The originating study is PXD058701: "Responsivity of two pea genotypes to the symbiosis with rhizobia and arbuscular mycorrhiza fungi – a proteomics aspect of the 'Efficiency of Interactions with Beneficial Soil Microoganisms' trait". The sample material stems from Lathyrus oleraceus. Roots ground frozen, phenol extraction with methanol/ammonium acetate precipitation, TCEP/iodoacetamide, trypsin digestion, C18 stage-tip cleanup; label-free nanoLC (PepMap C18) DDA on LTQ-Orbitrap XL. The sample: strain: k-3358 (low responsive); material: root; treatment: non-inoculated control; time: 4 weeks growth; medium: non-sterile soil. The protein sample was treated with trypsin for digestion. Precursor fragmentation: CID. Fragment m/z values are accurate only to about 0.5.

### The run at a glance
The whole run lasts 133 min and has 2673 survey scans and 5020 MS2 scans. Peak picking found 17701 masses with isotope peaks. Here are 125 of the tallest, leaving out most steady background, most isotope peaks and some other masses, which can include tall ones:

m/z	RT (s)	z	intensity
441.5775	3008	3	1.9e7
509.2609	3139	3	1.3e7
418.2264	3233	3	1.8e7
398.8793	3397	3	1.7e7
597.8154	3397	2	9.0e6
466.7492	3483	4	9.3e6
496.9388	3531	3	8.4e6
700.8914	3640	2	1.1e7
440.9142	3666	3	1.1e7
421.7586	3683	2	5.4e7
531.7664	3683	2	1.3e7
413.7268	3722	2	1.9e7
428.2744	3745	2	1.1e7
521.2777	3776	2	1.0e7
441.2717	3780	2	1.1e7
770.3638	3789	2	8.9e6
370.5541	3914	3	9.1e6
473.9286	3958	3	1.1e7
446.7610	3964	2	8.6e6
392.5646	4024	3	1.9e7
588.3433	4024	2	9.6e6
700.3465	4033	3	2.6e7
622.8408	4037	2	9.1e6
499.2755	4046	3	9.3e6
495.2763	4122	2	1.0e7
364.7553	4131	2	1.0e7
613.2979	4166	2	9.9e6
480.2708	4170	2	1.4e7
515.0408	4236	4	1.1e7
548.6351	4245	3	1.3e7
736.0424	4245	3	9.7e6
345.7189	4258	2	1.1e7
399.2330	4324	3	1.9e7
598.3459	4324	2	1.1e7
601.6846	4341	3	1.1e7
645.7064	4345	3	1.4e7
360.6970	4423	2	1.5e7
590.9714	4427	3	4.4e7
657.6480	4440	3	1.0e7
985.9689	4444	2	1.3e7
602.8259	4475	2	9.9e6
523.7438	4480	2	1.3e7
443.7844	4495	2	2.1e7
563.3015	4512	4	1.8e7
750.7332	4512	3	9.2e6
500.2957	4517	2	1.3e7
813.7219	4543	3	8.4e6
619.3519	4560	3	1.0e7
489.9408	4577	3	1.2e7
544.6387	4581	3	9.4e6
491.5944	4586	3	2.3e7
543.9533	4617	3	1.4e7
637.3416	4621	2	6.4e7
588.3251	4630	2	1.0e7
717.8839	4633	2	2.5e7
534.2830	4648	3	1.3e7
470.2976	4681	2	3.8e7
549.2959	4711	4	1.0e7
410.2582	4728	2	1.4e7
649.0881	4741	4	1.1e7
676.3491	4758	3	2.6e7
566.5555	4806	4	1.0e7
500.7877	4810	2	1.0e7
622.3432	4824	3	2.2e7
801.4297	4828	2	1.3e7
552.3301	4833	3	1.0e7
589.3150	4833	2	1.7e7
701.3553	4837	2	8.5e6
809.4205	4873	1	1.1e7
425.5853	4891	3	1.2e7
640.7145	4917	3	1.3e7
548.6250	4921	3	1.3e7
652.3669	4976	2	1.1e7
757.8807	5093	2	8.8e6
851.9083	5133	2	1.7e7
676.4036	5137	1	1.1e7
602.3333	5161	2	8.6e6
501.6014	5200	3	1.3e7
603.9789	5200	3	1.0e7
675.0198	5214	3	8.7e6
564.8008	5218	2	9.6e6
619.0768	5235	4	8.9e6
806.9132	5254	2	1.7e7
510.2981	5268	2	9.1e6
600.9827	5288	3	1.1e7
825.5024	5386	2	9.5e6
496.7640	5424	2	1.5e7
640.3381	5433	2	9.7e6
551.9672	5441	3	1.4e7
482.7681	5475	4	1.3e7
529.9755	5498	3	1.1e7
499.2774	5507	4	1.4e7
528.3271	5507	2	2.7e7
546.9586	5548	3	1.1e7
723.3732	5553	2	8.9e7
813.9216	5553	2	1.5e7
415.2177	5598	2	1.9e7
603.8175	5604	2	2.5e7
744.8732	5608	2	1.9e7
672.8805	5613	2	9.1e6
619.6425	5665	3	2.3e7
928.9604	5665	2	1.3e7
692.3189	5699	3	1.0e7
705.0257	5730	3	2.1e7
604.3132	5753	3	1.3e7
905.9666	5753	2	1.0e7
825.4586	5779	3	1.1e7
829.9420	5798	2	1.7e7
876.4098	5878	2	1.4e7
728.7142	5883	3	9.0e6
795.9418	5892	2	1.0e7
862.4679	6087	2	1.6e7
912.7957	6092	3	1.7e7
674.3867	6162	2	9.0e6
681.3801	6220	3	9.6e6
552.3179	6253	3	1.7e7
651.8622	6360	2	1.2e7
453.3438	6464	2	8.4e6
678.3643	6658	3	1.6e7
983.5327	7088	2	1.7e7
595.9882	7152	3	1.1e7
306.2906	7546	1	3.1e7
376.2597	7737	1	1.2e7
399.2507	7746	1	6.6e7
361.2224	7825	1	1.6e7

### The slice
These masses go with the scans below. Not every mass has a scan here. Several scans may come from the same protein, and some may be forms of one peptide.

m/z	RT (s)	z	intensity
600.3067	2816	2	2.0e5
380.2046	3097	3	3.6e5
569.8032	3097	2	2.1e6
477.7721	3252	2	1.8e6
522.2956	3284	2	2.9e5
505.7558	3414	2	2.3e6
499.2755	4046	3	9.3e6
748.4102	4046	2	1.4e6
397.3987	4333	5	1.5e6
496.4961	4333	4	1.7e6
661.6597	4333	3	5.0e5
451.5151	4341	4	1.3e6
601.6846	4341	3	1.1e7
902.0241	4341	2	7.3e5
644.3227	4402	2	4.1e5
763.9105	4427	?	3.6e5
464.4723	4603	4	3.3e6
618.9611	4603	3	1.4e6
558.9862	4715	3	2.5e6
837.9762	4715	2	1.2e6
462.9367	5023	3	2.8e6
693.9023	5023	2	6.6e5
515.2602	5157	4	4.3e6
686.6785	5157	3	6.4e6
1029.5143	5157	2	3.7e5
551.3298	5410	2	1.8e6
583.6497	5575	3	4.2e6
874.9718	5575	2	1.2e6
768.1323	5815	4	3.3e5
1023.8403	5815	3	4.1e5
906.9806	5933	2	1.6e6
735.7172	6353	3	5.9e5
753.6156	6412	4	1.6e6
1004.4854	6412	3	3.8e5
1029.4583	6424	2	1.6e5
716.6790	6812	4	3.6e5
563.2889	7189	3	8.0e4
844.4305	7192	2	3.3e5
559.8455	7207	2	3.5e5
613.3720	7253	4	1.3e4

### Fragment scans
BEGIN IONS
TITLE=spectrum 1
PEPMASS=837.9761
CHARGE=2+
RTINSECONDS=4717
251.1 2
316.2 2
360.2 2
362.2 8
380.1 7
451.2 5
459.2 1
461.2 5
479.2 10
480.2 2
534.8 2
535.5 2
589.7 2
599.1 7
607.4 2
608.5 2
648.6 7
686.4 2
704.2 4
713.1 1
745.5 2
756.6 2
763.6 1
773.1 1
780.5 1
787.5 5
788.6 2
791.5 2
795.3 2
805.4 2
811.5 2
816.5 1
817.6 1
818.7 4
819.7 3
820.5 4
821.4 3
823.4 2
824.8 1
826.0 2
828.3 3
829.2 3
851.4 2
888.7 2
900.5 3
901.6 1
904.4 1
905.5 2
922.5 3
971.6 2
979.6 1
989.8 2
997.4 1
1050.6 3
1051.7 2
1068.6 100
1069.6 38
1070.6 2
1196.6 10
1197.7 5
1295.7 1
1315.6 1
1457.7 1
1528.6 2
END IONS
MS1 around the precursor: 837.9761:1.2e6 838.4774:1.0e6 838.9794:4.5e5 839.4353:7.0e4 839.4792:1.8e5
Ions assigned: 360.2 y4, 362.2 b3-H2O, 380.1 b3, 451.2 a4, 459.2 y5, 461.2 b4-H2O, 479.2 b4, 480.2 b4 isotope, 599.1 y12²⁺, 648.6 y13²⁺, 686.4 y7, 704.2 b6, 756.6 y15²⁺, 787.5 y8, 788.6 y8 isotope, 829.2 precursor-H2O²⁺, 900.5 y9, 901.6 y9 isotope, 1050.6 y11-H2O, 1068.6 y11, 1069.6 y11 isotope, 1196.6 y12, 1197.7 y12 isotope, 1457.7 b14
Candidate peptides:
1) YSEVKPALTNLVAAAK	99%
Source protein: 5-methyltetrahydropteroyltriglutamate--homocysteine S-methyltransferase (KIW84_032937, A0A068LJH6)

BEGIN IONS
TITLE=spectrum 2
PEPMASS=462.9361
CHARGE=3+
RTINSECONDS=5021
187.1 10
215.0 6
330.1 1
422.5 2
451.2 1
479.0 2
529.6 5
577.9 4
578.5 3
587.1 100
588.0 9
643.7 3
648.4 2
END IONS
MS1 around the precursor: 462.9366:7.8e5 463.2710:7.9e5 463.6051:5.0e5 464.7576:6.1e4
Ions assigned: 187.1 a2, 215.0 b2, 330.1 b3, 422.5 y8²⁺, 529.6 y10²⁺, 577.9 y11-H2O²⁺, 587.1 y11²⁺, 643.7 y12²⁺
Candidate peptides:
1) TLDTLAAIVGKER	99%
Source protein: 5-methyltetrahydropteroyltriglutamate--homocysteine S-methyltransferase (KIW84_032937, A0A068LJH6)

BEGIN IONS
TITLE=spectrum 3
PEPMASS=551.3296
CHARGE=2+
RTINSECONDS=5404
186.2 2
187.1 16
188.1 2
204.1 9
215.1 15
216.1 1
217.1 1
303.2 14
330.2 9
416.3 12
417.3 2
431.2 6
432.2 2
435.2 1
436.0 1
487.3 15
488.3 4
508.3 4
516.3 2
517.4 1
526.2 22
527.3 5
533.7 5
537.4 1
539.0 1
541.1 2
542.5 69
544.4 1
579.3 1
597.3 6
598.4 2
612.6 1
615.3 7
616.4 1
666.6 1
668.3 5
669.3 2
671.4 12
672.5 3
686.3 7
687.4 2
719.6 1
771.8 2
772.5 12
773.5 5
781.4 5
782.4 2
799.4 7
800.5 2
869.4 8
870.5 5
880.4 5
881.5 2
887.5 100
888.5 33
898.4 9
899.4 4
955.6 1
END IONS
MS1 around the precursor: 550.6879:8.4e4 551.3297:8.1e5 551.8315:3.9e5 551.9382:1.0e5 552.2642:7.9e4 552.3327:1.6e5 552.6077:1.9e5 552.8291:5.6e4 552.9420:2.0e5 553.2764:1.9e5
Ions assigned: 187.1 a2, 204.1 y2, 215.1 b2, 303.2 y3, 330.2 b3, 416.3 y4, 417.3 y4 isotope, 431.2 b4, 432.2 b4 isotope, 487.3 y5, 488.3 y5 isotope, 526.2 b5-H2O, 542.5 precursor-H2O²⁺, 597.3 b6-H2O, 598.4 b6-H2O isotope, 615.3 b6, 616.4 b6 isotope, 668.3 b7-H2O, 669.3 b7-H2O isotope, 671.4 y7, 672.5 y7 isotope, 686.3 b7, 687.4 b7 isotope, 772.5 y8, 773.5 y8 isotope, 781.4 b8-H2O, 782.4 b8-H2O isotope, 799.4 b8, 800.5 b8 isotope, 869.4 y9-H2O, 887.5 y9, 888.5 y9 isotope, 898.4 b9, 899.4 b9 isotope
Candidate peptides:
1) TLDTLAAIVGK	99%
Source protein: 5-methyltetrahydropteroyltriglutamate--homocysteine S-methyltransferase (KIW84_032937, A0A068LJH6)

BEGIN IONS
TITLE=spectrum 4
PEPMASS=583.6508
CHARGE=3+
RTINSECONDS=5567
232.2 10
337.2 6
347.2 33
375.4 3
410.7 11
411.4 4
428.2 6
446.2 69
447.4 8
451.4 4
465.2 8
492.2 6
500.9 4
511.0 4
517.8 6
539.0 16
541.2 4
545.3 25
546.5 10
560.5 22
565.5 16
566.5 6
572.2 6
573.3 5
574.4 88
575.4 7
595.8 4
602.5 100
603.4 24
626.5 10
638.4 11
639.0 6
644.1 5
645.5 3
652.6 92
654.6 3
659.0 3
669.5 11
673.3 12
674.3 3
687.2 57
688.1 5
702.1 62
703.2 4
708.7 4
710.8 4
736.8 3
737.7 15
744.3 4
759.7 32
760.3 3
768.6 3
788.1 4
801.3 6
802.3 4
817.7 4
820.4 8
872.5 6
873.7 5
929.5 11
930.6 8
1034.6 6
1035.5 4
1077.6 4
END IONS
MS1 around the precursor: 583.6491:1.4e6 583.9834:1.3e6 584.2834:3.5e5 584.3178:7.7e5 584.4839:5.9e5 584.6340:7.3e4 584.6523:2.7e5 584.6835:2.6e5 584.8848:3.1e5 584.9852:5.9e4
Ions assigned: 232.2 y2, 337.2 y7²⁺, 347.2 y3, 410.7 y8²⁺, 428.2 y4-H2O, 446.2 y4, 447.4 y4 isotope, 465.2 b9²⁺, 539.0 b10²⁺, 545.3 y5, 546.5 y5 isotope, 565.5 b11-H2O²⁺, 574.4 b11²⁺, 602.5 y6, 603.4 y6 isotope, 645.5 y12²⁺, 652.6 b13²⁺, 673.3 y7, 674.3 y7 isotope, 702.1 b14²⁺, 737.7 y14²⁺, 759.7 b15²⁺, 788.1 b16²⁺, 820.4 y8, 929.5 b9, 930.6 b9 isotope
Candidate peptides:
1) AGFPSDKLIFAGVVDGR	99%
Source protein: 5-methyltetrahydropteroyltriglutamate--homocysteine S-methyltransferase (KIW84_032937, A0A068LJH6)

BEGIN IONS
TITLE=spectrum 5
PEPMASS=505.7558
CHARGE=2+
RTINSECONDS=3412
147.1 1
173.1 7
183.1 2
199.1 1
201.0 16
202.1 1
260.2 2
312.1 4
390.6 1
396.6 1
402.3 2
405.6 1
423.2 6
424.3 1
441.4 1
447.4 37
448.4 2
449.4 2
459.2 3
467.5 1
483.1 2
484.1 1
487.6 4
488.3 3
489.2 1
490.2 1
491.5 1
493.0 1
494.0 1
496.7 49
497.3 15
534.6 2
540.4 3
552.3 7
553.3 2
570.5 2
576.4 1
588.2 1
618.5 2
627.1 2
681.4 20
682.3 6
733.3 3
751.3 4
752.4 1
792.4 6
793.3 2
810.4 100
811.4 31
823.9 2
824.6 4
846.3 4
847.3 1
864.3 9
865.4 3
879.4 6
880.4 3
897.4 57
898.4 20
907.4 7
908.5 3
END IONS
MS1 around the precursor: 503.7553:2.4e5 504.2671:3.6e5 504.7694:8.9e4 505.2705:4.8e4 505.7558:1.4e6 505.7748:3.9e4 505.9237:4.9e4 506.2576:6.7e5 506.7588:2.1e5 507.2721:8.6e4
Ions assigned: 173.1 a2, 183.1 b2-H2O, 201.0 b2, 260.2 y2, 312.1 b3-H2O, 423.2 y3, 424.3 y3 isotope, 449.4 y7²⁺, 459.2 b4, 496.7 precursor-H2O²⁺, 552.3 y4, 553.3 y4 isotope, 681.4 y5, 682.3 y5 isotope, 733.3 b6-H2O, 751.3 b6, 752.4 b6 isotope, 792.4 y6-H2O, 810.4 y6, 811.4 y6 isotope, 846.3 b7-H2O, 847.3 b7-H2O isotope, 864.3 b7, 865.4 b7 isotope, 879.4 y7-H2O, 897.4 y7, 898.4 y7 isotope
Candidate peptides:
1) ISEEEYIK	99%
Source protein: 5-methyltetrahydropteroyltriglutamate--homocysteine S-methyltransferase (KIW84_032937, A0A068LJH6)

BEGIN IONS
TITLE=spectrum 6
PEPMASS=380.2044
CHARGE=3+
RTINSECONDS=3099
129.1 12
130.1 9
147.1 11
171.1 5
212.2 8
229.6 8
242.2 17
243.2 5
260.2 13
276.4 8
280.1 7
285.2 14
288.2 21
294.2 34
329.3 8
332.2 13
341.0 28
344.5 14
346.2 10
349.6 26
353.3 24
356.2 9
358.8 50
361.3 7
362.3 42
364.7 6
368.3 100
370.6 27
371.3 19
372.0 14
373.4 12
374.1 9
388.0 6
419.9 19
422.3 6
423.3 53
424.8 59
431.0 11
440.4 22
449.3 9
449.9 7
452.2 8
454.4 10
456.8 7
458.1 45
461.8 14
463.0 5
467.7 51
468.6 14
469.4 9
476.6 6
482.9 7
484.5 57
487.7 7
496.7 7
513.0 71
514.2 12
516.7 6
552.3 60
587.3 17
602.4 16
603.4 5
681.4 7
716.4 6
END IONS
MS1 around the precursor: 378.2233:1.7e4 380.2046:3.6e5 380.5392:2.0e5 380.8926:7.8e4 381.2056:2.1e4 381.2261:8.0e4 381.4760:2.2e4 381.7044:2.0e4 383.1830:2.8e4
Relative to scan 5, the neutral mass is about 128.09 Da heavier. The peaks in common include that scan's y2, y3, y4, y5 and y7²⁺. Shifted by that mass: scan 5's b2 to 329.3 (b3 here), b4 to 587.3 (b5 here).
Ions assigned: 129.1 y1-H2O, 147.1 y1, 212.2 y3²⁺, 229.6 b4²⁺, 242.2 b2, 260.2 y2, 285.2 b5-H2O²⁺, 294.2 b5²⁺, 329.3 b3, 349.6 b6-H2O²⁺, 358.8 b6²⁺, 423.3 y3, 440.4 b7²⁺ or y7-H2O²⁺, 449.3 y7²⁺, 458.1 b4, 487.7 b8-H2O²⁺, 552.3 y4, 587.3 b5, 681.4 y5, 716.4 b6
Candidate peptides:
1) KISEEEYIK	99%
Source protein: 5-methyltetrahydropteroyltriglutamate--homocysteine S-methyltransferase (KIW84_032937, A0A068LJH6)

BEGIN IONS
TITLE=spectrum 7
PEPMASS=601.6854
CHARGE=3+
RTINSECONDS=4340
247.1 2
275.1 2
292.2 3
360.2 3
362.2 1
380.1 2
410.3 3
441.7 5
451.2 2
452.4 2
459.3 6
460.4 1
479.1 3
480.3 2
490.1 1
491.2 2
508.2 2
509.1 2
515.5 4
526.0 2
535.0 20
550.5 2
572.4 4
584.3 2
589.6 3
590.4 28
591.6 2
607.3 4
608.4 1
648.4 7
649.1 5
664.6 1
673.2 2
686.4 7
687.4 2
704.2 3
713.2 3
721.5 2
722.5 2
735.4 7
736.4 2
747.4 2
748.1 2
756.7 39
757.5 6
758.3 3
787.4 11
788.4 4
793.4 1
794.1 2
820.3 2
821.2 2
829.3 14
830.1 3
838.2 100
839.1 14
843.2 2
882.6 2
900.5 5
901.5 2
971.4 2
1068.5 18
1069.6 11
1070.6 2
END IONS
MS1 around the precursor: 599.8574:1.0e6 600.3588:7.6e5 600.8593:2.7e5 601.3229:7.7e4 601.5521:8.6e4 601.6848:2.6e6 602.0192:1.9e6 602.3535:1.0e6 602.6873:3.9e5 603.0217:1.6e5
Against scan 1, the neutral mass is about 128.10 Da heavier. The peaks in common include that scan's y4, y5, y7, y8, y9, y11, y13²⁺ and y15²⁺. Shifted by that mass: scan 1's b4 to 607.3 (b5 here).
Ions assigned: 275.1 b2-NH3, 292.2 b2, 360.2 y4, 459.3 y5, 460.4 y5 isotope, 535.0 y11²⁺, 572.4 y6, 607.3 b5, 608.4 b5 isotope, 648.4 y13²⁺, 686.4 y7, 687.4 y7 isotope, 735.4 b6, 736.4 b6 isotope, 756.7 y15²⁺, 787.4 y8, 788.4 y8 isotope, 829.3 b16²⁺ or y16-H2O²⁺, 838.2 y16²⁺, 900.5 y9, 901.5 y9 isotope, 971.4 y10, 1068.5 y11, 1069.6 y11 isotope
Candidate peptides:
1) KYSEVKPALTNLVAAAK	99%
Source protein: 5-methyltetrahydropteroyltriglutamate--homocysteine S-methyltransferase (KIW84_032937, A0A068LJH6)

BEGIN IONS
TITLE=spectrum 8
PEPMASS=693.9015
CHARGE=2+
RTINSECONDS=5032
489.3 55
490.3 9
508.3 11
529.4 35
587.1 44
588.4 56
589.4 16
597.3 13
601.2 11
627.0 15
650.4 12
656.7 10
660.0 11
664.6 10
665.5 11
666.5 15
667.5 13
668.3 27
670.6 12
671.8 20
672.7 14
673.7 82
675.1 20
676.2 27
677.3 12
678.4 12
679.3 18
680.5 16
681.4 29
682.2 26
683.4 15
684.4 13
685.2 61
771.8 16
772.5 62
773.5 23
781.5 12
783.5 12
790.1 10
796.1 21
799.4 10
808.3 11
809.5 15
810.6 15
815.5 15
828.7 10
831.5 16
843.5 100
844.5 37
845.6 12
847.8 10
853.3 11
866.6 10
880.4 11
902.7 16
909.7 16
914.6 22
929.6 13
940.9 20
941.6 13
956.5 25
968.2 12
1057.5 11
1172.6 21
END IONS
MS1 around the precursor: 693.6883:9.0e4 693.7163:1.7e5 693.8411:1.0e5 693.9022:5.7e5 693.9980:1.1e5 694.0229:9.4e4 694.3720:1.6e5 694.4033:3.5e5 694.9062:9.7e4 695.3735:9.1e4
Relative to scan 3, this peptide measures about 285.14 Da heavier. Recurring here: scan 3's b8. Shifted by that mass: that scan's y2 to 489.3 (y4 here), y3 to 588.4 (y5 here), y5 to 772.5 (y7 here), y7 to 956.5 (y9 here), y8 to 1057.5 (y10 here).
Ions assigned: 489.3 y4, 490.3 y4 isotope, 529.4 y10²⁺, 587.1 y11²⁺, 588.4 y5, 589.4 y5 isotope, 597.3 b6-H2O, 668.3 b7-H2O, 685.2 precursor-H2O²⁺, 772.5 y7, 773.5 y7 isotope, 799.4 b8, 843.5 y8, 844.5 y8 isotope, 956.5 y9, 1057.5 y10, 1172.6 y11
Candidate peptides:
1) TLDTLAAIVGKER	99%
Source protein: 5-methyltetrahydropteroyltriglutamate--homocysteine S-methyltransferase (KIW84_032937, A0A068LJH6)

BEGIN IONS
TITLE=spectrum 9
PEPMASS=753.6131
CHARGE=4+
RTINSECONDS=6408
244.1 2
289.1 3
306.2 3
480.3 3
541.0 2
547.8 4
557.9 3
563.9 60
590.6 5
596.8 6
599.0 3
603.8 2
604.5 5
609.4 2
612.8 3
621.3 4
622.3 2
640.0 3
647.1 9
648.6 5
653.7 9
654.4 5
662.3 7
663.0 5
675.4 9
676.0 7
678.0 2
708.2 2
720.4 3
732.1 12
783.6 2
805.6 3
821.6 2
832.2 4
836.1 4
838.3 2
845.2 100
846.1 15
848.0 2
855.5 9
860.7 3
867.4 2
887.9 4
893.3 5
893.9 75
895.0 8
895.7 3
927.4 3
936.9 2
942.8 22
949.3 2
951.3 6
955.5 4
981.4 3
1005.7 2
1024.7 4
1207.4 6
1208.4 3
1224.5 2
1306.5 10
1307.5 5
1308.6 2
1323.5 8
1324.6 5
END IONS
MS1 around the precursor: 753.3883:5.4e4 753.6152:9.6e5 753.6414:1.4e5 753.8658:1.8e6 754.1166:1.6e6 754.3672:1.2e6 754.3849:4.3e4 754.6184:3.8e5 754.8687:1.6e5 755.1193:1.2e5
Ions assigned: 306.2 a2, 563.9 y15³⁺, 612.8 b9²⁺, 621.3 y5, 622.3 y5 isotope, 647.1 y11²⁺ or b5-NH3, 662.3 b10²⁺, 675.4 y12²⁺, 720.4 y6, 732.1 y13²⁺, 845.2 y15²⁺, 855.5 y22³⁺, 860.7 b14²⁺, 867.4 y7, 942.8 y24³⁺ or y17-NH3²⁺, 981.4 y8, 1024.7 y18²⁺, 1224.5 b9, 1306.5 b10-NH3, 1307.5 b10-NH3 isotope, 1323.5 b10, 1324.6 b10 isotope
Candidate peptides:
1) WFDTNYHFIVPELGPDVNFVYSSHK	99%
Source protein: 5-methyltetrahydropteroyltriglutamate--homocysteine S-methyltransferase (KIW84_032937, A0A068LJH6)

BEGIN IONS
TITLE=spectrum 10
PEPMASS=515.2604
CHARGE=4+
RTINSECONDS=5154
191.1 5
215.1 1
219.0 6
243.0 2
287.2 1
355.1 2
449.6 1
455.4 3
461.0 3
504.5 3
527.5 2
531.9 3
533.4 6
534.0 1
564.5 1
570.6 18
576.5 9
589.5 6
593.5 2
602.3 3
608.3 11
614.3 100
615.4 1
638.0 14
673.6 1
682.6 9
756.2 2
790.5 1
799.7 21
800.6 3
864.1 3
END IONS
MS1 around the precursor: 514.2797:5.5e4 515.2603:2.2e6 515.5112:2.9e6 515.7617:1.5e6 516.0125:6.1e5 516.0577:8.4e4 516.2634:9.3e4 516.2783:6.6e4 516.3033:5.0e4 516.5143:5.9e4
Ions assigned: 191.1 a2, 219.0 b2, 455.4 y12³⁺, 461.0 b4, 504.5 y13³⁺, 531.9 y10²⁺, 533.4 y14³⁺, 570.6 y15-H2O³⁺ or y15-NH3³⁺, 576.5 y15³⁺, 589.5 y11²⁺, 608.3 y16-H2O³⁺ or y16-NH3³⁺, 614.3 y16³⁺ or y5-H2O, 638.0 y17³⁺ or b17³⁺, 682.6 y12²⁺, 756.2 y13²⁺, 799.7 y14²⁺, 864.1 y15²⁺
Candidate peptides:
1) FALESFWDGKSSAEDLKK	99%
Source protein: 5-methyltetrahydropteroyltriglutamate--homocysteine S-methyltransferase (KIW84_032937, A0A068LJH6)

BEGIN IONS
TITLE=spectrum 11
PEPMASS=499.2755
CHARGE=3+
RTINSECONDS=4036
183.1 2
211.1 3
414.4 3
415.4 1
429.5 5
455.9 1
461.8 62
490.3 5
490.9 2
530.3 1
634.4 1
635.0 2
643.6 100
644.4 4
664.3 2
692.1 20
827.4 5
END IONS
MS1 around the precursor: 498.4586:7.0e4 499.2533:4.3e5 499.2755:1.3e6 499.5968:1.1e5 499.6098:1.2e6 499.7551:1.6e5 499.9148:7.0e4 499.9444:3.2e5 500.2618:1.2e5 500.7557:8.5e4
Ions assigned: 183.1 a2, 211.1 b2, 429.5 y11³⁺, 461.8 y12³⁺, 530.3 y4, 643.6 y11²⁺, 692.1 y12²⁺
Candidate peptides:
1) IPPTEEIADRINK	90%
Source protein: 5-methyltetrahydropteroyltriglutamate--homocysteine S-methyltransferase (KIW84_032937, A0A068LJH6)

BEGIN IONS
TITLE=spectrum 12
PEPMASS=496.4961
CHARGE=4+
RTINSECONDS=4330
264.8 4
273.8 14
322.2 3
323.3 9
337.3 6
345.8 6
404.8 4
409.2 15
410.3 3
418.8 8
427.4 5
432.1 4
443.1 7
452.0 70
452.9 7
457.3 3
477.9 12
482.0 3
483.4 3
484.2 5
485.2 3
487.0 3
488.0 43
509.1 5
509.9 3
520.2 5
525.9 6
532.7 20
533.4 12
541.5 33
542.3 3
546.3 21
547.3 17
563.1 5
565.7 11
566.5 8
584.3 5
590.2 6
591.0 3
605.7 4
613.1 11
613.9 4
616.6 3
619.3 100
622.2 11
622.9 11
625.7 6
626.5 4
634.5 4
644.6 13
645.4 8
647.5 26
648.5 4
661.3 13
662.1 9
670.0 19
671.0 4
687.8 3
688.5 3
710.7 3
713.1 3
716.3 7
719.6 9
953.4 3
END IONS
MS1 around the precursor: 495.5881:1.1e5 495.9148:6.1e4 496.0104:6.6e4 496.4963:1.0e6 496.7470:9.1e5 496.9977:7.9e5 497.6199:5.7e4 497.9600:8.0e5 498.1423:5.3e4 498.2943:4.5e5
Ions assigned: 273.8 y4²⁺, 322.2 y2, 323.3 y5²⁺, 409.2 y3, 410.3 y3 isotope, 452.0 y7²⁺, 477.9 y11³⁺, 541.5 b9²⁺, 546.3 y4, 565.7 y9²⁺, 619.3 y15³⁺, 647.5 y10²⁺, 661.3 b11-NH3²⁺ or b11-H2O²⁺, 670.0 b11²⁺, 719.6 b12²⁺
Candidate peptides:
1) KSEHAHYLDWAVHSFR	99%
Source protein: 5-methyltetrahydropteroyltriglutamate--homocysteine S-methyltransferase (KIW84_032937, A0A068LJH6)

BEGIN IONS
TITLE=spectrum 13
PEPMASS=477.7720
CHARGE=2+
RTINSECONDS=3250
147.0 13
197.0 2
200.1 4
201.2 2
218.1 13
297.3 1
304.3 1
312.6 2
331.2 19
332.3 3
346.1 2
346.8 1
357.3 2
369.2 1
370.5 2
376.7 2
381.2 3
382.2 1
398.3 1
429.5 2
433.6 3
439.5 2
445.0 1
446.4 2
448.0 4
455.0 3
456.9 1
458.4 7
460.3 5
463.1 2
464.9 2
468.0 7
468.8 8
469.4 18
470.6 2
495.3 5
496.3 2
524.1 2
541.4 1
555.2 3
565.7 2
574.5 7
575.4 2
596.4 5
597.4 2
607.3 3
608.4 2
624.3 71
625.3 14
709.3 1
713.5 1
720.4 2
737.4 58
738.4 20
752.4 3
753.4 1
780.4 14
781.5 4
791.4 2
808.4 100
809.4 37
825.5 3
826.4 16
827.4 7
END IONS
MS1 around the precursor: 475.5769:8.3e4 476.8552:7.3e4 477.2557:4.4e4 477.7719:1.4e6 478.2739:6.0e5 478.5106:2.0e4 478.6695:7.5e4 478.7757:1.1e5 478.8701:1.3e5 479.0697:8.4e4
Ions assigned: 147.0 y1, 200.1 y2-H2O, 218.1 y2, 331.2 y3, 381.2 b3, 460.3 y4, 468.8 precursor-H2O²⁺, 495.3 b4, 496.3 b4 isotope, 596.4 a5, 607.3 b5-NH3, 608.4 b5-NH3 isotope, 624.3 b5, 625.3 b5 isotope, 737.4 b6, 738.4 b6 isotope, 780.4 a7, 808.4 b7, 809.4 b7 isotope, 825.5 y7-H2O, 826.4 y7-NH3, 827.4 y7-NH3 isotope
Candidate peptides:
1) [-17.0265]-QIRNELAK	90%
Source protein: 5-methyltetrahydropteroyltriglutamate--homocysteine S-methyltransferase (KIW84_032937, A0A068LJH6)

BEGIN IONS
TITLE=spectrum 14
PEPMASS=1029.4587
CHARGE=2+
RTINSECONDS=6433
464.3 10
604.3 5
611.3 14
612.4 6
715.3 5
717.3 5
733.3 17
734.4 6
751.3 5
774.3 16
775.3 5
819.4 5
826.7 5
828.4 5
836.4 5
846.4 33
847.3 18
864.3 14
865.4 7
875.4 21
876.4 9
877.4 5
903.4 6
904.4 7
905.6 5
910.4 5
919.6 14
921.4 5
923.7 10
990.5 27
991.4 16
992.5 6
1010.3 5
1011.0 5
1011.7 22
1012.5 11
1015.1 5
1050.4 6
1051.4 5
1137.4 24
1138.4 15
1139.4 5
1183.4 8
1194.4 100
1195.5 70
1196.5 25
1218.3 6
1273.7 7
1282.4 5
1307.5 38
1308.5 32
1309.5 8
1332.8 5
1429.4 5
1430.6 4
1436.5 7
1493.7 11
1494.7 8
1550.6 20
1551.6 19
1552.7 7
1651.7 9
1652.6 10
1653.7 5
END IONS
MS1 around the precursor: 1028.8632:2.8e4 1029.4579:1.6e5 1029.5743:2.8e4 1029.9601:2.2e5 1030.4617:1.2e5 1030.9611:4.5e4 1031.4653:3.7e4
Ions assigned: 464.3 y4, 604.3 b6-H2O, 611.3 y5, 612.4 y5 isotope, 733.3 b7-H2O, 734.4 b7-H2O isotope, 751.3 b7, 774.3 y6, 775.3 y6 isotope, 836.4 a8, 846.4 b8-H2O, 847.3 b8-H2O isotope, 864.3 b8, 865.4 b8 isotope, 875.4 y7, 876.4 y7 isotope, 903.4 b9-H2O, 904.4 b9-NH3, 919.6 y16²⁺, 921.4 b9, 990.5 y8, 991.4 y8 isotope, 1050.4 b10-H2O, 1137.4 y9, 1138.4 y9 isotope, 1183.4 b11, 1194.4 y10, 1195.5 y10 isotope, 1307.5 y11, 1308.5 y11 isotope, 1436.5 y12, 1493.7 y13, 1494.7 y13 isotope, 1550.6 y14, 1551.6 y14 isotope, 1651.7 y15, 1652.6 y15 isotope
Candidate peptides:
1) YGWTGGEIGFDTYFSMAR	99%
Source protein: 5-methyltetrahydropteroyltriglutamate--homocysteine S-methyltransferase (KIW84_032937, A0A068LJH6)

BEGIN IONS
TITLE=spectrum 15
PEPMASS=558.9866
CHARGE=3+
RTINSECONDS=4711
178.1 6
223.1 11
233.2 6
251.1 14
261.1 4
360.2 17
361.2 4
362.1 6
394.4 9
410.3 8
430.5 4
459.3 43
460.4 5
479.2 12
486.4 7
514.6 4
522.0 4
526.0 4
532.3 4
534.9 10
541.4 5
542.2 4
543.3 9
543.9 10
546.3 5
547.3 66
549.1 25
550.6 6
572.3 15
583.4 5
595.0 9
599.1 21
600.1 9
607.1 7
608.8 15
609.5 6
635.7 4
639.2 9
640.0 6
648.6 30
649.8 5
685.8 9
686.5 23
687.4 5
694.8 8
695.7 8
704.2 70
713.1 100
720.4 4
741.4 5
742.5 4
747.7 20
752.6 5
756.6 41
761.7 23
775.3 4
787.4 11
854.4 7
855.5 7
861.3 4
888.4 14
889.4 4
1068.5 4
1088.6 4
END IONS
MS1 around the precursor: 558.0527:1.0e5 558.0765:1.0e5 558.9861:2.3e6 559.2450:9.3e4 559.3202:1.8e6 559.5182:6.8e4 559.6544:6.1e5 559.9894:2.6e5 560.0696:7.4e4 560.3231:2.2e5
Same neutral mass as scan 1, at another charge and at about the same time. The peaks in common include scan 1's y4, y5, y7, y8, y11, y12²⁺, y13²⁺ and y15²⁺.
Ions assigned: 223.1 a2, 233.2 b2-H2O, 251.1 b2, 360.2 y4, 361.2 y4 isotope, 362.1 b3-H2O, 394.4 y8²⁺, 459.3 y5, 460.4 y5 isotope, 479.2 b4, 534.9 y11²⁺, 543.3 b10-H2O²⁺, 572.3 y6, 599.1 y12²⁺, 608.8 b11²⁺, 648.6 y13²⁺, 686.5 y7, 687.4 y7 isotope, 704.2 b6 or y14-H2O²⁺, 713.1 y14²⁺, 720.4 b14-H2O²⁺, 756.6 y15²⁺, 775.3 b7, 787.4 y8, 888.4 b8, 889.4 b8 isotope, 1068.5 y11
Candidate peptides:
1) YSEVKPALTNLVAAAK	99%
Source protein: 5-methyltetrahydropteroyltriglutamate--homocysteine S-methyltransferase (KIW84_032937, A0A068LJH6)

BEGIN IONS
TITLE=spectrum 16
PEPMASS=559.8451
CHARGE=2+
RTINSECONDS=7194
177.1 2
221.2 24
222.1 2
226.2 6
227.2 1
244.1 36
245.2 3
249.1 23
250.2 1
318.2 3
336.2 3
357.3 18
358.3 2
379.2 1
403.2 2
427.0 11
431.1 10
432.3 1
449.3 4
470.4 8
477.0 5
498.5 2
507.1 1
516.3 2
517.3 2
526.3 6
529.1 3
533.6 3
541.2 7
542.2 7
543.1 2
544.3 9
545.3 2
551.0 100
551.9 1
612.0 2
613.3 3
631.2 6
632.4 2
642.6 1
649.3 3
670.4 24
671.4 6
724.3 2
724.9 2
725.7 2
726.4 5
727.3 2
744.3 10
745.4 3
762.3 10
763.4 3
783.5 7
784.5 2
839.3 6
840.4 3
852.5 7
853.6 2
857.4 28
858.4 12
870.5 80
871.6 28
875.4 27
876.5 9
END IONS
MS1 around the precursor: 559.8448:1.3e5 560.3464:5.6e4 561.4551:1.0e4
Ions assigned: 221.2 a2, 226.2 y2-H2O, 244.1 y2, 249.1 b2, 318.2 b3-H2O, 336.2 b3, 357.3 y3, 358.3 y3 isotope, 427.0 y8-H2O²⁺, 431.1 b4-H2O, 432.3 b4-H2O isotope, 449.3 b4, 470.4 y4, 544.3 b5-H2O, 545.3 b5-H2O isotope, 551.0 precursor-H2O²⁺, 631.2 b6-H2O, 632.4 b6-H2O isotope, 649.3 b6, 670.4 y6, 671.4 y6 isotope, 762.3 b7, 763.4 b7 isotope, 783.5 y7, 784.5 y7 isotope, 852.5 y8-H2O, 853.6 y8-H2O isotope, 870.5 y8, 871.6 y8 isotope, 875.4 b8, 876.5 b8 isotope
Candidate peptides:
1) TFSLLSLLPK	99%
Source protein: 5-methyltetrahydropteroyltriglutamate--homocysteine S-methyltransferase (KIW84_032937, A0A068LJH6)

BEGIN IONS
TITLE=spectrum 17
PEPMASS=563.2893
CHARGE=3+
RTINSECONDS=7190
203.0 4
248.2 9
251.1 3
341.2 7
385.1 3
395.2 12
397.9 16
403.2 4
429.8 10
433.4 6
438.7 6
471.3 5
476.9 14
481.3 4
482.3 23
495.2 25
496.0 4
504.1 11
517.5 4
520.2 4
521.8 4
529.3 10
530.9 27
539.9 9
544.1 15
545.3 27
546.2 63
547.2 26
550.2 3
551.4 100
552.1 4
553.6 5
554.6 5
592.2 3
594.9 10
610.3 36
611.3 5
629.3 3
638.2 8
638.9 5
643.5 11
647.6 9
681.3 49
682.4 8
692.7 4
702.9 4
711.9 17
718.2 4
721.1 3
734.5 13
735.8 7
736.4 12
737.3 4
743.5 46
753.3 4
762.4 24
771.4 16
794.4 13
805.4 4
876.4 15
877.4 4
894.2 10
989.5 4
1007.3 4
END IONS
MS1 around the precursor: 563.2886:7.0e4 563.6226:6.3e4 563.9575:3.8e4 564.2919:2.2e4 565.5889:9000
Ions assigned: 203.0 b2, 248.2 y2, 341.2 y6²⁺, 385.1 b4-H2O, 395.2 y3, 397.9 y7²⁺, 403.2 b4, 433.4 y8²⁺, 438.7 b8-H2O²⁺, 476.9 y9²⁺, 482.3 y4, 495.2 b9-H2O²⁺, 530.9 b10-H2O²⁺, 539.9 b10²⁺, 550.2 b5, 592.2 y5-H2O, 594.9 b11-H2O²⁺, 610.3 y5, 611.3 y5 isotope, 643.5 y11²⁺, 647.6 b12²⁺, 681.3 y6, 682.4 y6 isotope, 711.9 b13-H2O²⁺, 718.2 b6-H2O, 734.5 y13-H2O²⁺, 736.4 b6, 737.3 b6 isotope, 743.5 y13²⁺, 762.4 b14-H2O²⁺, 771.4 b14²⁺, 794.4 y7, 805.4 b7-H2O, 876.4 b8-H2O, 877.4 b8-H2O isotope, 989.5 b9-H2O
Candidate peptides:
1) AMTVFWSALAQSFTK	99%
Source protein: 5-methyltetrahydropteroyltriglutamate--homocysteine S-methyltransferase (KIW84_032937, A0A068LJH6)

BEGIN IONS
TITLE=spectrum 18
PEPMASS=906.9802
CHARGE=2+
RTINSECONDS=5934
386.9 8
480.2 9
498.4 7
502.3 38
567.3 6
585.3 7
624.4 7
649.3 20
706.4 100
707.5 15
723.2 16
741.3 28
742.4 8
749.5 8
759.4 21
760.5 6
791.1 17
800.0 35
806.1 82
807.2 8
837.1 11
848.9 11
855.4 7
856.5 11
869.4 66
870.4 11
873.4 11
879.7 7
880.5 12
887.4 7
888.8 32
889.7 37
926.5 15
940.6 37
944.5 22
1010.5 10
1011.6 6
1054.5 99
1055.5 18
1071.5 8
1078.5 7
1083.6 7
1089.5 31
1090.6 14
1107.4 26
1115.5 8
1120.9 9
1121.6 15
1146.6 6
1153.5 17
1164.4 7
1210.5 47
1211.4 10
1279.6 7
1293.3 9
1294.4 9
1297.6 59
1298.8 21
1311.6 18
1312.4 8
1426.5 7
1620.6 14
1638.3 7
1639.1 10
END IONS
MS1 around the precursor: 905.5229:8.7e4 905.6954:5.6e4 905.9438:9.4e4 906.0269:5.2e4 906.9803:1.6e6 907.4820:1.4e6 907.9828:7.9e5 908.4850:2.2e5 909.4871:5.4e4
Ions assigned: 498.4 b5-H2O, 502.3 y4, 585.3 b6-H2O, 649.3 y5 or y12²⁺, 706.4 y6, 707.5 y6 isotope, 741.3 b8-H2O, 742.4 b8-H2O isotope, 749.5 y14²⁺, 759.4 b8, 760.5 b8 isotope, 791.1 y15-H2O²⁺, 800.0 y15²⁺, 855.4 b9-H2O, 856.5 y16²⁺, 869.4 y7, 870.4 y7 isotope, 873.4 b9, 926.5 b10-H2O, 940.6 y8, 944.5 b10, 1054.5 y9, 1055.5 y9 isotope, 1089.5 b11-H2O, 1090.6 b11-H2O isotope, 1107.4 b11, 1146.6 b12-H2O, 1153.5 y10, 1164.4 b12, 1210.5 y11, 1211.4 y11 isotope, 1279.6 y12-H2O, 1297.6 y12, 1298.8 y12 isotope, 1311.6 b13, 1312.4 b13 isotope
Candidate peptides:
1) TLTSLSGVNAYGFDLVR	99%
Source protein: 5-methyltetrahydropteroyltriglutamate--homocysteine S-methyltransferase (KIW84_032937, A0A068LJH6)

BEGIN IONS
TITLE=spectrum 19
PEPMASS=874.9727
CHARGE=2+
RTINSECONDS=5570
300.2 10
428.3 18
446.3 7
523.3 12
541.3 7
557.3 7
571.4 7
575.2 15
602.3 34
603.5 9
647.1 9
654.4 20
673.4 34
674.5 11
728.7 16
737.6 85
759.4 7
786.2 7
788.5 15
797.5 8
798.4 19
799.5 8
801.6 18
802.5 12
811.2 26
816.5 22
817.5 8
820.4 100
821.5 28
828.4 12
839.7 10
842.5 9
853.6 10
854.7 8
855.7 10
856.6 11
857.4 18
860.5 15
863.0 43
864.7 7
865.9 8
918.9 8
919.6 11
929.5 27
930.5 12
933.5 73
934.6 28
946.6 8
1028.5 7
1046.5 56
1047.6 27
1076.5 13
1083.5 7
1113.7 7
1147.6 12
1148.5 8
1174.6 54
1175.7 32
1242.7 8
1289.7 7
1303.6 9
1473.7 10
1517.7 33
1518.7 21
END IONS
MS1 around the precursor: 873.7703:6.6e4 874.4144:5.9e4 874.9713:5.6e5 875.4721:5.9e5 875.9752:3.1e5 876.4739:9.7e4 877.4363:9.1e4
The same neutral mass as scan 4, at another charge and at about the same time. Shared peaks include scan 4's b9, b15²⁺, y4, y6, y7, y8 and y14²⁺.
Ions assigned: 428.3 y4-H2O, 446.3 y4, 557.3 b6-H2O, 575.2 b6, 602.3 y6, 603.5 y6 isotope, 673.4 y7, 674.5 y7 isotope, 737.6 y14²⁺, 759.4 b15²⁺, 798.4 b8-H2O, 811.2 y15²⁺, 816.5 b8, 817.5 b8 isotope, 820.4 y8, 821.5 y8 isotope, 839.7 y16²⁺, 865.9 precursor-H2O²⁺, 929.5 b9, 930.5 b9 isotope, 933.5 y9, 934.6 y9 isotope, 1028.5 y10-H2O, 1046.5 y10, 1047.6 y10 isotope, 1076.5 b10, 1147.6 b11, 1148.5 b11 isotope, 1174.6 y11, 1175.7 y11 isotope, 1289.7 y12, 1303.6 b13, 1473.7 y14, 1517.7 b15, 1518.7 b15 isotope
Candidate peptides:
1) AGFPSDKLIFAGVVDGR	99%
Source protein: 5-methyltetrahydropteroyltriglutamate--homocysteine S-methyltransferase (KIW84_032937, A0A068LJH6)

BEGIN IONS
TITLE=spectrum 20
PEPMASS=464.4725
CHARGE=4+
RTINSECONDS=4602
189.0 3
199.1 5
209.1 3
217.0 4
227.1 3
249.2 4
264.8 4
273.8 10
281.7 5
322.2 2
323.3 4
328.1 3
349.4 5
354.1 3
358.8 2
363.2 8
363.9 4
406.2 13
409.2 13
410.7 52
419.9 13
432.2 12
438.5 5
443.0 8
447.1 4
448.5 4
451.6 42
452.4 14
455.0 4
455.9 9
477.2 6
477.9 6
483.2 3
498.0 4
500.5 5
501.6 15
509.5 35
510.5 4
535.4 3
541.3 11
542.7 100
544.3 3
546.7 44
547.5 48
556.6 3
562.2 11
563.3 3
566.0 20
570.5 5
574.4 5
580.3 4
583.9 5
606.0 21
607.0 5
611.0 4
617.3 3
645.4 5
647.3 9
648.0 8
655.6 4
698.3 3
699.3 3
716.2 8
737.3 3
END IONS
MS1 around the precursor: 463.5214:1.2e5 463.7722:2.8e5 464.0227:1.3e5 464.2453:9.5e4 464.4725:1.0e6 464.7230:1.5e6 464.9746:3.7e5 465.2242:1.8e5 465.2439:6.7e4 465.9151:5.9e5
Compared with scan 12, this peptide measures about 128.09 Da lighter. Recurring here: scan 12's y2, y3, y4²⁺, y7²⁺, y9²⁺ and y10²⁺. Shifted by that mass, divided by the ion's charge: scan 12's b11²⁺ to 606.0 (b10²⁺ here).
Ions assigned: 217.0 b2, 273.8 y4²⁺, 322.2 y2, 354.1 b3, 409.2 y3, 410.7 b7-H2O²⁺, 419.9 b7²⁺, 432.2 y10³⁺, 451.6 y7²⁺, 501.6 y12³⁺, 509.5 y8²⁺, 562.2 b5, 563.3 b5 isotope, 566.0 y9²⁺, 606.0 b10²⁺, 645.4 y5, 647.3 y10²⁺, 716.2 y6 or y11²⁺
Candidate peptides:
1) SEHAHYLDWAVHSFR	99%
Source protein: 5-methyltetrahydropteroyltriglutamate--homocysteine S-methyltransferase (KIW84_032937, A0A068LJH6)

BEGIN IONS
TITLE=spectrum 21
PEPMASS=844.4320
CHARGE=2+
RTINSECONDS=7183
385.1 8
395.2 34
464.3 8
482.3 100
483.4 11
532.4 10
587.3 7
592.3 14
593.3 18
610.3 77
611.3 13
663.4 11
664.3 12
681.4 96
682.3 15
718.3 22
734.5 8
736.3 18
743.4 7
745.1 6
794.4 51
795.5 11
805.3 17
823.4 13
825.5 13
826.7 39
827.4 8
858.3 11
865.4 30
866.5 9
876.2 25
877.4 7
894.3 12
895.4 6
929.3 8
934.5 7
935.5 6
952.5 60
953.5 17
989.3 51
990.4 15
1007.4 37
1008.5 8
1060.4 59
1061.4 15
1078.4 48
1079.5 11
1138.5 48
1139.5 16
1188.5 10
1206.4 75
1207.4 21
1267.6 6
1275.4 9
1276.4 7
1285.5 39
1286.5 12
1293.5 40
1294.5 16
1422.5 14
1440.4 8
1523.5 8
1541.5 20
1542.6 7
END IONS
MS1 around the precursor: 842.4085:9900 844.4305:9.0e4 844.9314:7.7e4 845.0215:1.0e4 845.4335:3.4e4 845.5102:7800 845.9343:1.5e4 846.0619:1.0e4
Same neutral mass as scan 17, at another charge and at about the same time. Recurring here: scan 17's b6, y3, y4, y5, y6, y7 and y13²⁺.
Ions assigned: 385.1 b4-H2O, 395.2 y3, 482.3 y4, 483.4 y4 isotope, 532.4 b5-H2O, 592.3 y5-H2O, 610.3 y5, 611.3 y5 isotope, 663.4 y6-H2O, 664.3 y6-NH3, 681.4 y6, 682.3 y6 isotope, 718.3 b6-H2O, 734.5 y13-H2O²⁺, 736.3 b6, 743.4 y13²⁺, 794.4 y7, 795.5 y7 isotope, 805.3 b7-H2O, 823.4 b7, 865.4 y8, 866.5 y8 isotope, 876.2 b8-H2O, 877.4 b8-H2O isotope, 894.3 b8, 895.4 b8 isotope, 934.5 y9-H2O, 952.5 y9, 953.5 y9 isotope, 1007.4 b9, 1008.5 b9 isotope, 1060.4 b10-H2O, 1061.4 b10-H2O isotope, 1078.4 b10, 1079.5 b10 isotope, 1138.5 y10, 1139.5 y10 isotope, 1188.5 b11-H2O, 1206.4 b11, 1207.4 b11 isotope, 1267.6 y11-H2O, 1275.4 b12-H2O, 1285.5 y11, 1286.5 y11 isotope, 1293.5 b12, 1294.5 b12 isotope, 1422.5 b13-H2O, 1440.4 b13, 1541.5 b14, 1542.6 b14 isotope
Candidate peptides:
1) AMTVFWSALAQSFTK	99%
Source protein: 5-methyltetrahydropteroyltriglutamate--homocysteine S-methyltransferase (KIW84_032937, A0A068LJH6)

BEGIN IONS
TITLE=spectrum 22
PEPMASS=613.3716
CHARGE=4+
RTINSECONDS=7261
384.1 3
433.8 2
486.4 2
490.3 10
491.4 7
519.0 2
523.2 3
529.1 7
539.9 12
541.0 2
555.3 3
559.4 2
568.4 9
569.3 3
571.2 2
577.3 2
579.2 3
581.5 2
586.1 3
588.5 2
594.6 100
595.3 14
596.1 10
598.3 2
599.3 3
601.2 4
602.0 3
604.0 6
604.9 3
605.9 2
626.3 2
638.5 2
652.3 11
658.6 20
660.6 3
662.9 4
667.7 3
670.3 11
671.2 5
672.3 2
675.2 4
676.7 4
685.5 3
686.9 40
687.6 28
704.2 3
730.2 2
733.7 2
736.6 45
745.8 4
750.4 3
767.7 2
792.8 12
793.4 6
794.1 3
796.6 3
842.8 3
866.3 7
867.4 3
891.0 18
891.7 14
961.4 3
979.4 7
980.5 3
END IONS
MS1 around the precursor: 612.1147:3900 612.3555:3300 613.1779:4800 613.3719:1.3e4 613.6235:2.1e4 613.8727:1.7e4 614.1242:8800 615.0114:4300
Ions assigned: 490.3 b10²⁺, 539.9 b11²⁺, 568.4 b12²⁺, 571.2 b6, 594.6 y17³⁺, 652.3 b7-H2O, 658.6 y12²⁺, 670.3 b7, 671.2 b7 isotope, 686.9 y13²⁺, 736.6 y14²⁺, 792.8 y15²⁺, 866.3 b9, 867.4 b9 isotope, 891.0 y17²⁺, 979.4 b10, 980.5 b10 isotope
Candidate peptides:
1) ALGVETVPVLVGPVSYLLLSKPAK	90%
Source protein: 5-methyltetrahydropteroyltriglutamate--homocysteine S-methyltransferase (KIW84_032937, A0A068LJH6)

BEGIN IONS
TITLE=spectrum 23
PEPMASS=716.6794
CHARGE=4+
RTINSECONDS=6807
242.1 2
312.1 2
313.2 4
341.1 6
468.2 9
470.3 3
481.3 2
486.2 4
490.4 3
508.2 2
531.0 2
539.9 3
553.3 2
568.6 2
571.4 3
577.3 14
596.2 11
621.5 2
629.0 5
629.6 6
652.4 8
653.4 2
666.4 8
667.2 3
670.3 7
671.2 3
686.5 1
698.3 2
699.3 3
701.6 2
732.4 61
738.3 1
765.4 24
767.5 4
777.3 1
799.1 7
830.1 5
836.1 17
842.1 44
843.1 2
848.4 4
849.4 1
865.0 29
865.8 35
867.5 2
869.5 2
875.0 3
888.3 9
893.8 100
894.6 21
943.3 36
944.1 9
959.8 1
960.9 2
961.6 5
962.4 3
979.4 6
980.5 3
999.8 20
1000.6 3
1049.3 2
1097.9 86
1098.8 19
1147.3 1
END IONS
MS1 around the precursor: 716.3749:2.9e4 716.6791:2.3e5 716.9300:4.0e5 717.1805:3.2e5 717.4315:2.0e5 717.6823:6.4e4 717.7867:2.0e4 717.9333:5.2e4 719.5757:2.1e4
Against scan 22, this peptide measures about 413.23 Da heavier. Shared peaks include that scan's b7 and b10. Shifted by that mass, divided by the ion's charge: that scan's y12²⁺ to 865.0 (y16²⁺ here), y15²⁺ to 999.8 (y19²⁺ here), y17²⁺ to 1097.9 (y21²⁺ here), y17³⁺ to 732.4 (y21³⁺ here).
Ions assigned: 242.1 b3, 341.1 b4, 470.3 b5, 553.3 b6-H2O, 577.3 y16³⁺, 596.2 y17³⁺, 666.4 b14²⁺, 670.3 b7, 671.2 b7 isotope, 732.4 y21³⁺, 765.4 y22³⁺, 836.1 y24-H2O³⁺ or y24-NH3³⁺, 842.1 y24³⁺, 865.0 y16²⁺, 893.8 y17²⁺ or y26³⁺, 943.3 y9 or y18²⁺, 960.9 b19²⁺, 979.4 b10, 980.5 b10 isotope, 999.8 y19²⁺, 1049.3 y20²⁺, 1097.9 y21²⁺
Candidate peptides:
1) ALGVETVPVLVGPVSYLLLSKPAKGVEK	90%
Source protein: 5-methyltetrahydropteroyltriglutamate--homocysteine S-methyltransferase (KIW84_032937, A0A068LJH6)

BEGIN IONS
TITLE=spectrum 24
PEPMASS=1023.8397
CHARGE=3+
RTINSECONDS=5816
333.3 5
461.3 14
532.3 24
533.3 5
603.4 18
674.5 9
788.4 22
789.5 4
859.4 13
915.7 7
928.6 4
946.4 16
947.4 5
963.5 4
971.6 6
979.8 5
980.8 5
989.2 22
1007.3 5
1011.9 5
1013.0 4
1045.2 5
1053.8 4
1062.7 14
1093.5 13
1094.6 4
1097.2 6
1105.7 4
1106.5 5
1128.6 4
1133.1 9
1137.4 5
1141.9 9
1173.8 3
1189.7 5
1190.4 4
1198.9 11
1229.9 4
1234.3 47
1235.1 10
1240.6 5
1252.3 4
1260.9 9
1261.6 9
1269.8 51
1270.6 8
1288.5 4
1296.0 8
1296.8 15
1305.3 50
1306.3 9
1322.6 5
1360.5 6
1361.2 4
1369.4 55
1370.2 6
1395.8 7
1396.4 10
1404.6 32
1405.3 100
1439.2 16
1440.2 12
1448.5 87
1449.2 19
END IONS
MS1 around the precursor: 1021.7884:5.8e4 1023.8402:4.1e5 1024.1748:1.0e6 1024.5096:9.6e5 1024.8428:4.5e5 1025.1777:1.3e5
Ions assigned: 333.3 y3, 461.3 y4, 532.3 y5, 533.3 y5 isotope, 603.4 y6, 674.5 y7, 788.4 y8, 789.5 y8 isotope, 859.4 y9, 915.7 b18²⁺, 946.4 y10, 947.4 y10 isotope, 963.5 b10-H2O, 971.6 y19²⁺, 989.2 b19²⁺, 1045.2 y20²⁺, 1062.7 b20²⁺, 1093.5 y11, 1094.6 y11 isotope, 1128.6 b11, 1133.1 b22-NH3²⁺ or b22-H2O²⁺, 1137.4 y22²⁺, 1141.9 b22²⁺, 1189.7 b23-H2O²⁺, 1198.9 b23²⁺, 1234.3 b24²⁺, 1240.6 y12, 1260.9 b25-H2O²⁺ or b25-NH3²⁺, 1269.8 b25²⁺, 1296.0 b26-H2O²⁺, 1305.3 b26²⁺, 1369.4 b27²⁺, 1395.8 b28-H2O²⁺, 1404.6 b28²⁺, 1439.2 b29-H2O²⁺, 1448.5 b29²⁺
Candidate peptides:
1) VVEVNALANAFSGNKDEAFFSANAAAQASR	99%
Source protein: 5-methyltetrahydropteroyltriglutamate--homocysteine S-methyltransferase (KIW84_032937, A0A068LJH6)

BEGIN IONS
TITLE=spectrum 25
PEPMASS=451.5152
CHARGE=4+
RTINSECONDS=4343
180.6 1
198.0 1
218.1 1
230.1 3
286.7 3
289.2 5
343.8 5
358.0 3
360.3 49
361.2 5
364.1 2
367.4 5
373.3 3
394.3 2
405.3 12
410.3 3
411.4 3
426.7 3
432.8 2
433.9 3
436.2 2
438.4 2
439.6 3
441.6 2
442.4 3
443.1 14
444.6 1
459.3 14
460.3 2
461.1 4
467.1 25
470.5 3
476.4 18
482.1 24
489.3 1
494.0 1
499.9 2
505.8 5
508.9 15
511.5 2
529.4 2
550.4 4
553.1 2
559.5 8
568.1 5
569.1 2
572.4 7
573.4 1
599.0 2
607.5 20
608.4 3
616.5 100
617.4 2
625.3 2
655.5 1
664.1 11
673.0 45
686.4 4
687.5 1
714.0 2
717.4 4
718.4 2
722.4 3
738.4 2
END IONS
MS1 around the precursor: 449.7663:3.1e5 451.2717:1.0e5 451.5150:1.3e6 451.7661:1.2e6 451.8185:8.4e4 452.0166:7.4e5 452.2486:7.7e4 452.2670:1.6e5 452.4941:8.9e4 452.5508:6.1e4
The same neutral mass as scan 7, at another charge and at about the same time. The peaks in common include that scan's y4, y5, y6 and y7.
Ions assigned: 289.2 y3, 360.3 y4, 459.3 y5, 460.3 y5 isotope, 482.1 b13³⁺, 508.9 b9²⁺, 572.4 y6, 573.4 y6 isotope, 599.0 y12²⁺, 607.5 b11-H2O²⁺, 616.5 b11²⁺, 664.1 b12-H2O²⁺, 673.0 b12²⁺, 686.4 y7, 687.5 y7 isotope, 717.4 b6-H2O, 718.4 b6-H2O isotope, 722.4 b13²⁺
Candidate peptides:
1) KYSEVKPALTNLVAAAK	99%
Source protein: 5-methyltetrahydropteroyltriglutamate--homocysteine S-methyltransferase (KIW84_032937, A0A068LJH6)

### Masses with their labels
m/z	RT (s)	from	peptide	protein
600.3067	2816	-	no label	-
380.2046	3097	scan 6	KISEEEYIK	5-methyltetrahydropteroyltriglutamate--homocysteine S-methyltransferase (A0A068LJH6)
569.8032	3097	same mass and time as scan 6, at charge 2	KISEEEYIK	5-methyltetrahydropteroyltriglutamate--homocysteine S-methyltransferase (A0A068LJH6)
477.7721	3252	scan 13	[-17.0265]-QIRNELAK	5-methyltetrahydropteroyltriglutamate--homocysteine S-methyltransferase (A0A068LJH6)
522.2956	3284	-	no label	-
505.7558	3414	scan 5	ISEEEYIK	5-methyltetrahydropteroyltriglutamate--homocysteine S-methyltransferase (A0A068LJH6)
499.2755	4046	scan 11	IPPTEEIADRINK	5-methyltetrahydropteroyltriglutamate--homocysteine S-methyltransferase (A0A068LJH6)
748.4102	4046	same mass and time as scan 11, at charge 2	IPPTEEIADRINK	5-methyltetrahydropteroyltriglutamate--homocysteine S-methyltransferase (A0A068LJH6)
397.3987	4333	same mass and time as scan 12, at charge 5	KSEHAHYLDWAVHSFR	5-methyltetrahydropteroyltriglutamate--homocysteine S-methyltransferase (A0A068LJH6)
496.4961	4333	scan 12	KSEHAHYLDWAVHSFR	5-methyltetrahydropteroyltriglutamate--homocysteine S-methyltransferase (A0A068LJH6)
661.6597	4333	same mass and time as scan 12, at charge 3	KSEHAHYLDWAVHSFR	5-methyltetrahydropteroyltriglutamate--homocysteine S-methyltransferase (A0A068LJH6)
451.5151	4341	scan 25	KYSEVKPALTNLVAAAK	5-methyltetrahydropteroyltriglutamate--homocysteine S-methyltransferase (A0A068LJH6)
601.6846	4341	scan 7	KYSEVKPALTNLVAAAK	5-methyltetrahydropteroyltriglutamate--homocysteine S-methyltransferase (A0A068LJH6)
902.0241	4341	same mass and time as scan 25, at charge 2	KYSEVKPALTNLVAAAK	5-methyltetrahydropteroyltriglutamate--homocysteine S-methyltransferase (A0A068LJH6)
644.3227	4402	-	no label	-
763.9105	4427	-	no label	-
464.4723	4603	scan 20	SEHAHYLDWAVHSFR	5-methyltetrahydropteroyltriglutamate--homocysteine S-methyltransferase (A0A068LJH6)
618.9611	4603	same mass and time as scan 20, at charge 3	SEHAHYLDWAVHSFR	5-methyltetrahydropteroyltriglutamate--homocysteine S-methyltransferase (A0A068LJH6)
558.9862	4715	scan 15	YSEVKPALTNLVAAAK	5-methyltetrahydropteroyltriglutamate--homocysteine S-methyltransferase (A0A068LJH6)
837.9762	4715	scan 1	YSEVKPALTNLVAAAK	5-methyltetrahydropteroyltriglutamate--homocysteine S-methyltransferase (A0A068LJH6)
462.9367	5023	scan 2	TLDTLAAIVGKER	5-methyltetrahydropteroyltriglutamate--homocysteine S-methyltransferase (A0A068LJH6)
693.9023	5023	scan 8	TLDTLAAIVGKER	5-methyltetrahydropteroyltriglutamate--homocysteine S-methyltransferase (A0A068LJH6)
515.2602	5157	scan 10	FALESFWDGKSSAEDLKK	5-methyltetrahydropteroyltriglutamate--homocysteine S-methyltransferase (A0A068LJH6)
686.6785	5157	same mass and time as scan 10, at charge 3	FALESFWDGKSSAEDLKK	5-methyltetrahydropteroyltriglutamate--homocysteine S-methyltransferase (A0A068LJH6)
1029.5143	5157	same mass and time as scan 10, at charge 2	FALESFWDGKSSAEDLKK	5-methyltetrahydropteroyltriglutamate--homocysteine S-methyltransferase (A0A068LJH6)
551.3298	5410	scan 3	TLDTLAAIVGK	5-methyltetrahydropteroyltriglutamate--homocysteine S-methyltransferase (A0A068LJH6)
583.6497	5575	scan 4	AGFPSDKLIFAGVVDGR	5-methyltetrahydropteroyltriglutamate--homocysteine S-methyltransferase (A0A068LJH6)
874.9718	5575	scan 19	AGFPSDKLIFAGVVDGR	5-methyltetrahydropteroyltriglutamate--homocysteine S-methyltransferase (A0A068LJH6)
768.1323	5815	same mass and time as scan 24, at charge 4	VVEVNALANAFSGNKDEAFFSANAAAQASR	5-methyltetrahydropteroyltriglutamate--homocysteine S-methyltransferase (A0A068LJH6)
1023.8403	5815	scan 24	VVEVNALANAFSGNKDEAFFSANAAAQASR	5-methyltetrahydropteroyltriglutamate--homocysteine S-methyltransferase (A0A068LJH6)
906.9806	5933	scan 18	TLTSLSGVNAYGFDLVR	5-methyltetrahydropteroyltriglutamate--homocysteine S-methyltransferase (A0A068LJH6)
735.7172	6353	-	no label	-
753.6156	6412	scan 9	WFDTNYHFIVPELGPDVNFVYSSHK	5-methyltetrahydropteroyltriglutamate--homocysteine S-methyltransferase (A0A068LJH6)
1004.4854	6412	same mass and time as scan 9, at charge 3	WFDTNYHFIVPELGPDVNFVYSSHK	5-methyltetrahydropteroyltriglutamate--homocysteine S-methyltransferase (A0A068LJH6)
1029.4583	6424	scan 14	YGWTGGEIGFDTYFSMAR	5-methyltetrahydropteroyltriglutamate--homocysteine S-methyltransferase (A0A068LJH6)
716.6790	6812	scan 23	ALGVETVPVLVGPVSYLLLSKPAKGVEK	5-methyltetrahydropteroyltriglutamate--homocysteine S-methyltransferase (A0A068LJH6)
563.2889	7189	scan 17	AMTVFWSALAQSFTK	5-methyltetrahydropteroyltriglutamate--homocysteine S-methyltransferase (A0A068LJH6)
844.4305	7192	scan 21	AMTVFWSALAQSFTK	5-methyltetrahydropteroyltriglutamate--homocysteine S-methyltransferase (A0A068LJH6)
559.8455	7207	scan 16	TFSLLSLLPK	5-methyltetrahydropteroyltriglutamate--homocysteine S-methyltransferase (A0A068LJH6)
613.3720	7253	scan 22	ALGVETVPVLVGPVSYLLLSKPAK	5-methyltetrahydropteroyltriglutamate--homocysteine S-methyltransferase (A0A068LJH6)

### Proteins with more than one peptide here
- Scans 1, 2, 3, 4, 5, 6, 7, 8, 9, 10, 11, 12, 13, 14, 15, 16, 17, 18, 19, 20, 21, 22, 23, 24 and 25: 20 peptides of 5-methyltetrahydropteroyltriglutamate--homocysteine S-methyltransferase (KIW84_032937, A0A068LJH6). These scans cover residues 19-36, 82-99, 112-136, 146-183, 254-270, 280-296, 309-321, 358-387, 457-465, 537-551, 617-632, 705-717 and 739-763 of its 763 residues.